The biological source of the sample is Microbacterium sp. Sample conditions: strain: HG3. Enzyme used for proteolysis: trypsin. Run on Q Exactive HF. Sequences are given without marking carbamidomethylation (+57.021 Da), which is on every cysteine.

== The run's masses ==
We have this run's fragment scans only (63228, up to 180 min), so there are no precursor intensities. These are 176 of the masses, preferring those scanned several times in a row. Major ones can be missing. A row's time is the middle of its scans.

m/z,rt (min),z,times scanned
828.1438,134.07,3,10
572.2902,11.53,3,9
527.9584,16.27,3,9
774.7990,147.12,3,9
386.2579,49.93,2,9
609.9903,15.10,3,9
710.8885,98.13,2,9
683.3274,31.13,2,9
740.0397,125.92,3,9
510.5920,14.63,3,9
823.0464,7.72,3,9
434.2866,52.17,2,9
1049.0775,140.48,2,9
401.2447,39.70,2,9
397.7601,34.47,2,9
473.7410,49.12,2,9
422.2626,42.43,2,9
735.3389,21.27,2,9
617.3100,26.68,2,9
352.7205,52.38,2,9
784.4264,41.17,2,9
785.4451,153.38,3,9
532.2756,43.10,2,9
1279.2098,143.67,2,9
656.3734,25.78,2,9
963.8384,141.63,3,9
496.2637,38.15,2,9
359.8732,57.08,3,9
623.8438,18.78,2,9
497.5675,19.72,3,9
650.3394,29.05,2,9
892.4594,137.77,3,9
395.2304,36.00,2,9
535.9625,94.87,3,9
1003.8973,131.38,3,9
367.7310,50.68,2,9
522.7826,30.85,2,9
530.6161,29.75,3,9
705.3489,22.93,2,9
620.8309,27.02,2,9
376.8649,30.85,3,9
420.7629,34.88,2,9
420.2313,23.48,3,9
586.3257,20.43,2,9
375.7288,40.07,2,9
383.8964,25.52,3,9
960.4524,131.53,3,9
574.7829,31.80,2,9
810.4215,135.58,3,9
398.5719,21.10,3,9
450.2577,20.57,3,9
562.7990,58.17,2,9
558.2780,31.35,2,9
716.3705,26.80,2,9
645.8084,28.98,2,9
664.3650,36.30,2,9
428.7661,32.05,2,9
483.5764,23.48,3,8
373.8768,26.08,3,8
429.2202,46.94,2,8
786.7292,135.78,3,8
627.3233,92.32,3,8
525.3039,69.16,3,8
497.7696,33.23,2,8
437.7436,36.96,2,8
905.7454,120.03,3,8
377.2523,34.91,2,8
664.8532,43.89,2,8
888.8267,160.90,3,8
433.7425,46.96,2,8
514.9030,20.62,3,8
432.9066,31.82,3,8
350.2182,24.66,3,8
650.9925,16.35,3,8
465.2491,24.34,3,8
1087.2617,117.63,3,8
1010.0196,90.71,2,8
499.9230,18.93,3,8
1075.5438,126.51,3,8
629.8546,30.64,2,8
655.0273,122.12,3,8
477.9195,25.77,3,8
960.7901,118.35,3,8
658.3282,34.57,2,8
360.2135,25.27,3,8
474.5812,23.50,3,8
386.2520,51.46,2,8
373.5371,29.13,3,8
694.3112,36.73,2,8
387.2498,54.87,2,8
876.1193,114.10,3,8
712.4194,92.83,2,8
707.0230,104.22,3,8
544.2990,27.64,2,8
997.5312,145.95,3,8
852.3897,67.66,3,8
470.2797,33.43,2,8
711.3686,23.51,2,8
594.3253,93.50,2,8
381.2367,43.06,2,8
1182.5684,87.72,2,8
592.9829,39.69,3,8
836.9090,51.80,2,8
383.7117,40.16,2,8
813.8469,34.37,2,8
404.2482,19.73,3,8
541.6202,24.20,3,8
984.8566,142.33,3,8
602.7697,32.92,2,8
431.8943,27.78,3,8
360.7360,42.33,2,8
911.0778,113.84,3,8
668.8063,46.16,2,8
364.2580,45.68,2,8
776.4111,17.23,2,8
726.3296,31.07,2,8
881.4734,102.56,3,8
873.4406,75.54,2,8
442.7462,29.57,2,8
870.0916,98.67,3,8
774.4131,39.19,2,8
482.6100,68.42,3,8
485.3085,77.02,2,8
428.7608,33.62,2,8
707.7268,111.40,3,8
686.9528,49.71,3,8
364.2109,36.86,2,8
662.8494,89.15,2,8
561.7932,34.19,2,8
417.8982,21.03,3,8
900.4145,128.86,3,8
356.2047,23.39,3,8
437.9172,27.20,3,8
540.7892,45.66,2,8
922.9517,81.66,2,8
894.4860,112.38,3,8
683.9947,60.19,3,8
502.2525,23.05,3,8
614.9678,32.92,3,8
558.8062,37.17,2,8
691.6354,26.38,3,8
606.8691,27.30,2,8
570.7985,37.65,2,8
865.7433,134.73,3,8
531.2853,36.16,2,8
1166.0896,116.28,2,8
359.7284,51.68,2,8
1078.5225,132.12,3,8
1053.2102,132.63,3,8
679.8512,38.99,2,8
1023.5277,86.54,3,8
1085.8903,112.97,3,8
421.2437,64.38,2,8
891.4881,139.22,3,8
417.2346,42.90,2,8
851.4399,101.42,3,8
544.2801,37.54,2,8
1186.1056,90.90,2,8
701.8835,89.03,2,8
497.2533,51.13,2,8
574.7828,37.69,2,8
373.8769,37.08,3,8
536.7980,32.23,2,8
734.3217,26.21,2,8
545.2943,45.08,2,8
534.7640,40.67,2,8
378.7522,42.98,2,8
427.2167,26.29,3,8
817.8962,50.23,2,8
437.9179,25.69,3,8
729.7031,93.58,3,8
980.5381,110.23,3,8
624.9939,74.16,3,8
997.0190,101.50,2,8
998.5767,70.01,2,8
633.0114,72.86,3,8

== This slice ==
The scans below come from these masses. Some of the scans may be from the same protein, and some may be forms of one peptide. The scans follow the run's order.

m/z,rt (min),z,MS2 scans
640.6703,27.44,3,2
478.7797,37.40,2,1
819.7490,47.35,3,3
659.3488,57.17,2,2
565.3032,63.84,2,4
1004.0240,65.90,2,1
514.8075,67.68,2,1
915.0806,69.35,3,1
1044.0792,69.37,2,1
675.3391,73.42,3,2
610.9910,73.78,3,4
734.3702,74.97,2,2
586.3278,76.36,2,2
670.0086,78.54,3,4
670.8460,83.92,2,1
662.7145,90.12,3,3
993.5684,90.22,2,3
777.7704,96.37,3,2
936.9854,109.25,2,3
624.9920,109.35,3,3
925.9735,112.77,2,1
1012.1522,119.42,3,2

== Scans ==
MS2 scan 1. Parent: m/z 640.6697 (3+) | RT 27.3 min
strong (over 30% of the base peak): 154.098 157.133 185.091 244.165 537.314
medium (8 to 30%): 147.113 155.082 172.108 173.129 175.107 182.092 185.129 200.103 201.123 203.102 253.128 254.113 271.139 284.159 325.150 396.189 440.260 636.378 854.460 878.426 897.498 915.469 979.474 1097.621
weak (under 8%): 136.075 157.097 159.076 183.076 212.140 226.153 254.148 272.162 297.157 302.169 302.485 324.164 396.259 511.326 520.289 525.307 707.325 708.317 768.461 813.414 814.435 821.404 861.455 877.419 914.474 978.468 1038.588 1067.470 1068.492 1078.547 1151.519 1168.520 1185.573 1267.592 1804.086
Fragment ions:
172.108 y3++
440.260 y4
537.314 y5
636.378 y6
200.103 b2
271.139 b3
520.289 y5-NH3
182.092 b2-H2O
183.076 b2-NH3
253.128 b3-H2O
254.113 b3-NH3
324.164 b4-H2O
325.150 b4-NH3
396.189 b5-NH3
1067.470 b11-NH3
1168.520 b12-NH3
1267.592 b13-NH3
First choice: QAAAAVDRDGETVVPPAPR (0.90)

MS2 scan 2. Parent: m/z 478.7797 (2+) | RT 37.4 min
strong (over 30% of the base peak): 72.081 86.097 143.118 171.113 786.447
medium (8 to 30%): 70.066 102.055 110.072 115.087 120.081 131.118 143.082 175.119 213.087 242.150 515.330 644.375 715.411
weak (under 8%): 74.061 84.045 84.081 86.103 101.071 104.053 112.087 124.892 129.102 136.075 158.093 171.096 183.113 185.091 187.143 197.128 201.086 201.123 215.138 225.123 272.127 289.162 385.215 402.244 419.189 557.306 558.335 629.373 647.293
Fragment ions:
175.119 y1
289.162 y2
402.244 y3
515.330 y4
644.375 y5
715.411 y6
786.447 y7
171.113 b2
242.150 b3
158.093 y1-NH3
143.118 a2
115.087 AA-CO internal
143.082 AA internal
201.086 AE internal
72.081 immonium V
84.045 immonium E-H2O
86.097 immonium L/I
102.055 immonium E
112.087 immonium R-NH3
First choice: AVAAELLNR (0.99)

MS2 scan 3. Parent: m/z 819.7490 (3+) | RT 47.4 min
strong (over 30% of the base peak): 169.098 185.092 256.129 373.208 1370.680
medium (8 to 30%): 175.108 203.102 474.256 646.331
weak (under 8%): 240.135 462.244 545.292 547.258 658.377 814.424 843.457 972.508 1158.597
Fragment ions:
373.208 y3
474.256 y4
545.292 y5
658.377 y6
843.457 y8
972.508 y9
1158.597 y11
1370.680 y13
203.102 b2
185.092 b2-H2O
256.129 b3-H2O
175.108 a2
169.098 AP internal
240.135 APA internal
462.244 PQHV internal
646.331 PSPQHV internal
First choice: TTAPAPSPQHVPDSVENAIATPEK (0.90)
From: Phosphoribosylformylglycinamidine synthase subunit PurL (purL, A0AAJ5VBL7, Microbacterium maritypicum)

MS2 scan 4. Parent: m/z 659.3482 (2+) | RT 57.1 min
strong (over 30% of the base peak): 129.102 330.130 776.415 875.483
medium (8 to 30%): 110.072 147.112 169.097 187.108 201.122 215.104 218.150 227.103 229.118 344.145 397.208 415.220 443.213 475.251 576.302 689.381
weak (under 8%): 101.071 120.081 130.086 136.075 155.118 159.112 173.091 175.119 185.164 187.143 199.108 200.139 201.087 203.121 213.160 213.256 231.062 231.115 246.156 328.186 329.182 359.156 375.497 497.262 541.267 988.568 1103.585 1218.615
Fragment ions:
147.112 y1
218.150 y2
475.251 y5
576.302 y6
689.381 y7
776.415 y8
875.483 y9
988.568 y10
1103.585 y11
1218.615 y12
215.104 b2
330.130 b3
443.213 b4
129.102 y1-H2O
130.086 y1-NH3
200.139 y2-H2O
201.122 y2-NH3
329.182 y3-H2O
187.108 a2
415.220 a4
173.091 AE-CO internal
185.164 LV-CO internal
201.087 AE internal
213.160 LV internal
229.118 DL internal
231.062 DD internal
328.186 DLV internal
344.145 DDL internal
359.156 TGAE internal
First choice: VDDLVSLTGAEAK (0.99)

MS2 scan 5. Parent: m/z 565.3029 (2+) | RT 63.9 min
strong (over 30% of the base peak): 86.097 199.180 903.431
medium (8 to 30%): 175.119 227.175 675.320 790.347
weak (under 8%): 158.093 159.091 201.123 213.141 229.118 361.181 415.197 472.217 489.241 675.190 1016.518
Fragment ions:
175.119 y1
361.181 y3
489.241 y4
675.320 y5
790.347 y6
903.431 y7
1016.518 y8
227.175 b2
158.093 y1-NH3
472.217 y4-NH3
199.180 a2
201.123 ID-CO internal
229.118 ID internal
415.197 IDW internal
86.097 immonium L/I
159.091 immonium W
First choice: LIIDWQGER (0.99)
From: Phosphoribosylformylglycinamidine synthase subunit PurL (purL, A0AAJ5VBL7, Microbacterium maritypicum)

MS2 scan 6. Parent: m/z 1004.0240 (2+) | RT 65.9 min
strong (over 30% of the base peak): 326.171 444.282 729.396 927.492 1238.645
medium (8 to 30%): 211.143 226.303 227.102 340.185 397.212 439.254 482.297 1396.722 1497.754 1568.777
Fragment ions:
444.282 y4
729.396 y7
927.492 y9
1238.645 y12
1396.722 y14
1497.754 y15
1568.777 y16
211.143 b2
340.185 b3
439.254 b4
227.102 PE internal
326.171 PEV internal
First choice: LPEVATGTPVDPTPGMPTVK (0.90)
From: Peptidyl-prolyl cis-trans isomerase (PWF71_09945, A0AAJ5SH46, Microbacterium maritypicum)

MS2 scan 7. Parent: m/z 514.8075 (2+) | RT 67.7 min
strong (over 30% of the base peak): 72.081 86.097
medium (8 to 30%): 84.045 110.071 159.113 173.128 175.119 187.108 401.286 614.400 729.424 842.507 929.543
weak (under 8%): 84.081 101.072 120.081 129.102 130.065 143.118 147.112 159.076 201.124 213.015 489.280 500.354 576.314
Fragment ions:
175.119 y1
401.286 y3
500.354 y4
614.400 y5
729.424 y6
842.507 y7
929.543 y8
187.108 b2
159.113 a2
173.128 SL-CO internal
201.124 SL internal
72.081 immonium V
86.097 immonium L/I
First choice: VSLDNVLLR (0.99)
From: Phosphoribosylformylglycinamidine synthase subunit PurL (purL, A0AAJ5VBL7, Microbacterium maritypicum)

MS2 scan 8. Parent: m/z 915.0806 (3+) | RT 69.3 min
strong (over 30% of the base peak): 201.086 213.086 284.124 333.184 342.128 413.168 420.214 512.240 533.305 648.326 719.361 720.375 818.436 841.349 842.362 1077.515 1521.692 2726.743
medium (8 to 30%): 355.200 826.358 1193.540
Fragment ions:
333.184 y3
420.214 y4
533.305 y5
648.326 y6
719.361 y7
818.436 y8
1077.515 y11
201.086 b2
841.349 b8
213.086 PD internal
284.124 PDA internal
342.128 PED internal
First choice: EAEPEDAVPDAVAEQDSGDVADLSSAR (0.90)

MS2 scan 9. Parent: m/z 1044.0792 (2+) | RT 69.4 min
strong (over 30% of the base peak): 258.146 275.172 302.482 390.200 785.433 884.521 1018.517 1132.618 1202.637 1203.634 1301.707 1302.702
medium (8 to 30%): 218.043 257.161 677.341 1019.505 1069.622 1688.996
Fragment ions:
275.172 y2
390.200 y3
677.341 y6
1018.517 y9
1202.637 y11
1301.707 y12
785.433 b7
884.521 b8
257.161 y2-H2O
258.146 y2-NH3
1203.634 y11 M+1
1302.702 y12 M+1
First choice: KLTAEELVALNVQSTVDQK isolated at M+1 (0.85) or something else (0.15)
From: Glycine/betaine ABC transporter permease (MLI01_00620, A0A4Y4B4G6, Microbacterium maritypicum)

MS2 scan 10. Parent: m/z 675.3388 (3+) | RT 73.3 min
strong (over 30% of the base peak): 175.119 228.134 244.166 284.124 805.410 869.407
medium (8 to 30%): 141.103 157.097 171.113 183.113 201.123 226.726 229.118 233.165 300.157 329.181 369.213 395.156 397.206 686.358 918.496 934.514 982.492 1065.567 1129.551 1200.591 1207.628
Fragment ions:
175.119 y1
869.407 y7
982.492 y8
1129.551 y9
1200.591 y10
228.134 b3
805.410 y7-CH4SO
918.496 y8-CH4SO
1065.567 y9-CH4SO
1207.628 y11-CH4SO
686.358 b14-H2O++
284.124 PAD internal
300.157 ADI internal
397.206 VEPA internal
First choice: AGVEPADIAAFIPHQANM[Oxidation]R (0.90)

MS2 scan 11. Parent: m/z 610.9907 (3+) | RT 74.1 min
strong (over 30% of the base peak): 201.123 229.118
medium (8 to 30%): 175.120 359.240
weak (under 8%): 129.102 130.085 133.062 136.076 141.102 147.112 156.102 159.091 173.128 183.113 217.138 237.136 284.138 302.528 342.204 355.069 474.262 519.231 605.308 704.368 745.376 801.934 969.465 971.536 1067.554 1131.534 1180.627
Fragment ions:
175.120 y1
359.240 y3
474.262 y4
605.308 y5
704.368 y6
971.536 y9
745.376 y14++
801.934 y15++
229.118 b2
342.204 b3
201.123 a2
First choice: DIISM[Oxidation]GARPVAVMDALR (0.99)
From: Phosphoribosylformylglycinamidine synthase subunit PurL (purL, A0AAJ5VBL7, Microbacterium maritypicum)

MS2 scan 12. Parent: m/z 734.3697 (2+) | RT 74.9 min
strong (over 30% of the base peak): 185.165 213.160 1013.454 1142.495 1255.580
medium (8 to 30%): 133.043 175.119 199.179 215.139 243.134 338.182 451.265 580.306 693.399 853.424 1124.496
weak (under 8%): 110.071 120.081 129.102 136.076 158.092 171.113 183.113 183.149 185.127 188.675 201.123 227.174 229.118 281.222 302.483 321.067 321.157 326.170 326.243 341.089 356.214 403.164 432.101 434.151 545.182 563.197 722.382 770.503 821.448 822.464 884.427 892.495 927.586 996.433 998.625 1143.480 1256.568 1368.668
Fragment ions:
175.119 y1
338.182 y2
451.265 y3
580.306 y4
693.399 y5
853.424 y6
1013.454 y7
1142.495 y8
1255.580 y9
1368.668 y10
213.160 b2
326.243 b3
158.092 y1-NH3
321.157 y2-NH3
996.433 y7-NH3
1124.496 y8-H2O
185.165 a2
199.179 LI-CO internal
215.139 IE-CO internal
227.174 LI internal
243.134 IE internal
321.067 CC internal
403.164 IEC internal
434.151 CCL internal
563.197 IECC internal
133.043 immonium C(cam)
136.076 immonium Y
First choice: VLIECCLELYR (0.99)
From: Phosphoribosylformylglycinamidine synthase subunit PurL (purL, A0AAJ5VBL7, Microbacterium maritypicum)

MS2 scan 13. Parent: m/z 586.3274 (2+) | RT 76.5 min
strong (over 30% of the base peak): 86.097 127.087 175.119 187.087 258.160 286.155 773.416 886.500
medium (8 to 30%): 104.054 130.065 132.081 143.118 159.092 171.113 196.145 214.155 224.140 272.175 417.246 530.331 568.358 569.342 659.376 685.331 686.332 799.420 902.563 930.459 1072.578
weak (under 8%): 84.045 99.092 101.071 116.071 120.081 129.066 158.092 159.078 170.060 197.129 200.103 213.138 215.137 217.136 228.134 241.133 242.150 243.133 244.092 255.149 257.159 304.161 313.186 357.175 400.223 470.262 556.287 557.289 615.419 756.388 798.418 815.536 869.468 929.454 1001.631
Fragment ions:
175.119 y1
304.161 y2
417.246 y3
530.331 y4
659.376 y5
773.416 y6
886.500 y7
1072.578 y8
286.155 b2
158.092 y1-NH3
400.223 y3-NH3
257.159 y4-NH3++
756.388 y6-NH3
869.468 y7-NH3
258.160 a2
215.137 EI-CO internal
228.134 LN internal
243.133 EI internal
244.092 NE internal
357.175 LNE internal
470.262 LNEI internal
84.045 immonium E-H2O
86.097 immonium L/I
159.092 immonium W
First choice: VWLNEIIER (0.99)
From: Phosphoribosylformylglycinamidine synthase subunit PurL (purL, A0AAJ5VBL7, Microbacterium maritypicum)
Probable co-eluting peptide: QLMIEYFAR, 2+, precursor 585.80. Ions: b2 242.150, y4 556.287, y5 685.331, y6 798.418, y7 929.454

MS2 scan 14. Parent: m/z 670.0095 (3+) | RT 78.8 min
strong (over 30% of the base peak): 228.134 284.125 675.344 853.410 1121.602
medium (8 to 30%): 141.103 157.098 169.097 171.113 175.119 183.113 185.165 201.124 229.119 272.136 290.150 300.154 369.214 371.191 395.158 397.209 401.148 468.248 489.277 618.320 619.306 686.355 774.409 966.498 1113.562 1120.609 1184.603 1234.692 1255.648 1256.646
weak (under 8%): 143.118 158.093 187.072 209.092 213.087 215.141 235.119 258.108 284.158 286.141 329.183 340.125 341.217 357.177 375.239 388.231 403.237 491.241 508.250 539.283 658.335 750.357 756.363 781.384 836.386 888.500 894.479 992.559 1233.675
Compared with scan 10, the neutral mass is about 15.99 Da lighter. The peaks in common include that scan's b3 and y1. Moved by the same mass: that scan's y7 to 853.410, y8 to 966.498, y9 to 1113.562, y10 to 1184.603.
Fragment ions:
175.119 y1
491.241 y4
619.306 y5
756.363 y6
853.410 y7
966.498 y8
1113.562 y9
1184.603 y10
1255.648 y11
228.134 b3
357.177 b4
158.093 y1-NH3
836.386 y7-NH3
686.355 b14-H2O++
329.183 a4
284.125 PAD internal
286.141 GVE internal
290.150 AAF internal
300.154 ADI internal
371.191 ADIA internal
397.209 VEPA internal
403.237 IAAF internal
468.248 PADIA internal
539.283 PADIAA internal
1256.646 y11 M+1
First choice: AGVEPADIAAFIPHQANMR (0.99)
Probable co-eluting peptide: GGLIVISHDVELVGETVNR, 3+, precursor 669.70. Ions: b4 341.217, y3 388.231, y4 489.277, y5 618.320, y6 675.344, y7 774.409, b11 1120.609

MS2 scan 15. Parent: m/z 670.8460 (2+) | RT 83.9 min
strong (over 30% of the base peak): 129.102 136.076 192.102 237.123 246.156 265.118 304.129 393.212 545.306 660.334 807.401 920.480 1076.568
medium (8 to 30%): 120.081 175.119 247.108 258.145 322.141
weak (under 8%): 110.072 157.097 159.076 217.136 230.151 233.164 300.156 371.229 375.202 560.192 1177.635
Fragment ions:
175.119 y1
246.156 y2
545.306 y5
660.334 y6
807.401 y7
920.480 y8
1076.568 y10
1177.635 y11
265.118 b2
322.141 b3
247.108 b2-H2O
304.129 b3-H2O
237.123 a2
129.102 GV-CO internal
157.097 GV internal
159.076 TG internal
258.145 TGV internal
300.156 DAL internal
371.229 TGVL internal
120.081 immonium F
136.076 immonium Y
First choice: YTGVLFDALDAR (0.99)
From: Peroxide stress protein YaaA (yaaA, A0AAD3X476, Microbacterium maritypicum)

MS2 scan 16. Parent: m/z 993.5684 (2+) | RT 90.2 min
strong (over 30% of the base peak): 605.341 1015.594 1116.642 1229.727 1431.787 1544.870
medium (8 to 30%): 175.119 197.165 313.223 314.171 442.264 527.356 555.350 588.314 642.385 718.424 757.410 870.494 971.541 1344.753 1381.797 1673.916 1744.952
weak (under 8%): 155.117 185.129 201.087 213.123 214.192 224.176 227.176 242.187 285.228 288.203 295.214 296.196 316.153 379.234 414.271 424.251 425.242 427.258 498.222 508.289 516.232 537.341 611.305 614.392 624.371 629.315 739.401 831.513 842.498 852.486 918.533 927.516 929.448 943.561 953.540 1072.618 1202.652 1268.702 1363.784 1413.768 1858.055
Fragment ions:
175.119 y1
288.203 y2
508.289 y4
605.341 y5
718.424 y6
831.513 y7
918.533 y8
1015.594 y9
1116.642 y10
1229.727 y11
1344.753 y12
1431.787 y13
1544.870 y14
1673.916 y15
1744.952 y16
242.187 b2
313.223 b3
442.264 b4
555.350 b5
642.385 b6
757.410 b7
870.494 b8
971.541 b9
1268.702 b12
1381.797 b13
588.314 y5-NH3
1413.768 y13-H2O
224.176 b2-H2O
295.214 b3-H2O
296.196 b3-NH3
424.251 b4-H2O
425.242 b4-NH3
537.341 b5-H2O
624.371 b6-H2O
739.401 b7-H2O
852.486 b8-H2O
953.540 b9-H2O
1363.784 b13-H2O
214.192 a2
285.228 a3
414.271 a4
527.356 a5
614.392 a6
842.498 a8
185.129 LA internal
201.087 AE internal
227.176 LL internal
314.171 LAE internal
316.153 LSD internal
427.258 LAEL internal
First choice: KLAELSDITPSLLPGYLR (0.99)

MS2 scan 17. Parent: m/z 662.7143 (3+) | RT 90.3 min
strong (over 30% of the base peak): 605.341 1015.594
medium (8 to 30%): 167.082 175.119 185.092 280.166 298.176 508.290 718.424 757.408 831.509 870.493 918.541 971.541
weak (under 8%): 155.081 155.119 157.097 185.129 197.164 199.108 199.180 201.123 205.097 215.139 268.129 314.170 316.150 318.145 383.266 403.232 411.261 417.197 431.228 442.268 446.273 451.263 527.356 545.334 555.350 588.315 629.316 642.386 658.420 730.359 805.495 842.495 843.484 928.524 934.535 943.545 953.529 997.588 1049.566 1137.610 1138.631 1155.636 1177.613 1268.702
The same neutral mass as scan 16, at another charge and at about the same time. Recurring here: that scan's b12, y1, y4, y5, y6, y7, y8 and y9.
Fragment ions:
175.119 y1
451.263 y3
508.290 y4
605.341 y5
718.424 y6
831.509 y7
918.541 y8
1015.594 y9
442.268 b4
555.350 b5
642.386 b6
757.408 b7
870.493 b8
971.541 b9
1155.636 b11
1268.702 b12
588.315 y5-NH3
997.588 y9-H2O
953.529 b9-H2O
1137.610 b11-H2O
527.356 a5
842.495 a8
943.545 a9
155.081 PG internal
157.097 PS-CO internal
167.082 PS-H2O internal
185.092 PS internal
185.129 LA internal
199.108 TP internal
201.123 LS internal
215.139 IT internal
280.166 PSL-H2O internal
298.176 PSL internal
314.170 LAE internal
316.150 LSD internal
318.145 PGY internal
411.261 PSLL internal
417.197 SDIT internal
431.228 LPGY internal
First choice: KLAELSDITPSLLPGYLR (0.99)
Probable co-eluting peptide: FGADEFLVLSAR, 2+, precursor 662.85. Ions: b2 205.097, y4 446.273, y6 658.420, y7 805.495, y8 934.535, y9 1049.566

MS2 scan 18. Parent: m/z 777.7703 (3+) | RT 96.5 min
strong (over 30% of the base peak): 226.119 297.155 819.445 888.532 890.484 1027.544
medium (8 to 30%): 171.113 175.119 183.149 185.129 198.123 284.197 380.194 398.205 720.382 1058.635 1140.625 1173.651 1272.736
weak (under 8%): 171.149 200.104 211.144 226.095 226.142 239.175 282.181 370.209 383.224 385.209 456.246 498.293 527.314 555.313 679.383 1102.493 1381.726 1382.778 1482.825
Fragment ions:
175.119 y1
720.382 y7
819.445 y8
890.484 y9
1027.544 y10
1140.625 y11
1482.825 y14
171.113 b2
1173.651 b12-H2O
282.181 PLA internal
297.155 APQ internal
398.205 PQAT internal
First choice: VAPQATPLATQLLHAVGFAQAAR (0.90)
Probable co-eluting peptide: IAVVDGIPVIAYGIR, 2+, precursor 778.47. Ions: b2 185.129, b3 284.197, b5 498.293, b6 555.313, y8 888.532, y10 1058.635, y12 1272.736

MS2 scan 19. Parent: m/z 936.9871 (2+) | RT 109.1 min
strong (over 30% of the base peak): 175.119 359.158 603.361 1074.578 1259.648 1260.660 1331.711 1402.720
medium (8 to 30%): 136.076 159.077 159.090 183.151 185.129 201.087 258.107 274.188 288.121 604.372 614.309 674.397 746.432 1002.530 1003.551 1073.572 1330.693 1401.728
Fragment ions:
175.119 y1
603.361 y5
674.397 y6
1002.530 y9
1073.572 y10
1259.648 y11
1330.693 y12
1401.728 y13
159.077 b2
288.121 b3
359.158 b4
614.309 b7
185.129 AL internal
201.087 EA internal
258.107 EQ internal
159.090 immonium W
First choice: TGEALAAWAEQAAPLFAR (0.99)

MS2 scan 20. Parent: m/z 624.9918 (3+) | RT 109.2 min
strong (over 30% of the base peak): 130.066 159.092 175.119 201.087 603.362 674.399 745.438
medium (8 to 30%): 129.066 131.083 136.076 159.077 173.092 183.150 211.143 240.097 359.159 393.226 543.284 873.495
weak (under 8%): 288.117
The same neutral mass as scan 19, at another charge and at about the same time. The peaks in common include scan 19's b2, b3, b4, y1, y5 and y6.
Fragment ions:
175.119 y1
393.226 y3
603.362 y5
674.399 y6
745.438 y7
873.495 y8
159.077 b2
288.117 b3
359.159 b4
543.284 b6
131.083 a2
173.092 EA-CO internal
183.150 PL-CO internal
201.087 EA internal
211.143 PL internal
159.092 immonium W
First choice: TGEALAAWAEQAAPLFAR (0.99)

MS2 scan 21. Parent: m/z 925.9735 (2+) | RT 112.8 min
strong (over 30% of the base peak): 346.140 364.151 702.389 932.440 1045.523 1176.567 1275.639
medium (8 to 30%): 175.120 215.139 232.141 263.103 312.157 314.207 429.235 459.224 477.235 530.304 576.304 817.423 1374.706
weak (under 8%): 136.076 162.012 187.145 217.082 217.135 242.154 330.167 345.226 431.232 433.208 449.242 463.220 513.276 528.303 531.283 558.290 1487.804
Fragment ions:
175.120 y1
232.141 y2
345.226 y3
530.304 y5
702.389 y7
817.423 y8
932.440 y9
1045.523 y10
1176.567 y11
1275.639 y12
1374.706 y13
1487.804 y14
263.103 b2
364.151 b3
477.235 b4
576.304 b5
513.276 y5-NH3
346.140 b3-H2O
459.224 b4-H2O
558.290 b5-H2O
449.242 a4
187.145 TL-CO internal
215.139 TL internal
217.082 DT internal
312.157 DTL-H2O internal
314.207 TLV internal
330.167 DTL internal
429.235 DTLV internal
First choice: FDTLVVMIDDTAGQLGR (0.99)

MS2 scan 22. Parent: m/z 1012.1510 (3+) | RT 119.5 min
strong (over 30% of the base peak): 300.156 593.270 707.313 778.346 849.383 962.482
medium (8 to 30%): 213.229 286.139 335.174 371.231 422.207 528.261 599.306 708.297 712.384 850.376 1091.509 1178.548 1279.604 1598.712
Fragment ions:
335.174 y3
422.207 y4
593.270 y6
707.313 y7
778.346 y8
849.383 y9
962.482 y10
1091.509 y11
1178.548 y12
1279.604 y13
300.156 b3
528.261 b5
599.306 b6
712.384 b7
286.139 DLG internal
First choice: GELVEAIQDLGAAGISCATSELAANGNSGMK (0.90)
From: Phosphoribosylformylglycinamidine synthase subunit PurL (purL, A0AAJ5VBL7, Microbacterium maritypicum)

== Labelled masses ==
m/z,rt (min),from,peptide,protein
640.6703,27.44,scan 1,QAAAAVDRDGETVVPPAPR,-
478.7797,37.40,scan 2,AVAAELLNR,-
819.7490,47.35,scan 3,TTAPAPSPQHVPDSVENAIATPEK,purL
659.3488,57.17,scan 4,VDDLVSLTGAEAK,-
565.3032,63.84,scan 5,LIIDWQGER,purL
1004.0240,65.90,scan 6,LPEVATGTPVDPTPGMPTVK,Peptidyl-prolyl cis-trans isomerase (A0AAJ5SH46)
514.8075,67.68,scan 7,VSLDNVLLR,purL
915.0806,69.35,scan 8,EAEPEDAVPDAVAEQDSGDVADLSSAR,-
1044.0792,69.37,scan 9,KLTAEELVALNVQSTVDQK isolated at M+1,Glycine/betaine ABC transporter permease (A0A4Y4B4G6)
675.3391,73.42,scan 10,AGVEPADIAAFIPHQANM[Oxidation]R,-
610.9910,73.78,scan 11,DIISM[Oxidation]GARPVAVMDALR,purL
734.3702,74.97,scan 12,VLIECCLELYR,purL
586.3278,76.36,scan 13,VWLNEIIER,purL
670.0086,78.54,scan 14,AGVEPADIAAFIPHQANMR,-
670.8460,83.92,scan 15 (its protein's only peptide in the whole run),YTGVLFDALDAR,yaaA (rests on one peptide)
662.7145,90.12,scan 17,KLAELSDITPSLLPGYLR,-
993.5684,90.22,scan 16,KLAELSDITPSLLPGYLR,-
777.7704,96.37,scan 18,VAPQATPLATQLLHAVGFAQAAR,-
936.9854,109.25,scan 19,TGEALAAWAEQAAPLFAR,-
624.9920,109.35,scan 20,TGEALAAWAEQAAPLFAR,-
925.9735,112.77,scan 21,FDTLVVMIDDTAGQLGR,-
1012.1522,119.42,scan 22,GELVEAIQDLGAAGISCATSELAANGNSGMK,purL

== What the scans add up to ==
- Scans 3, 5, 7, 11, 12, 13 and 22: 7 peptides of Phosphoribosylformylglycinamidine synthase subunit PurL (purL, A0AAJ5VBL7, Microbacterium maritypicum). These scans cover residues 2-25, 138-154, 271-321, 374-382 and 681-689 of its 776 residues.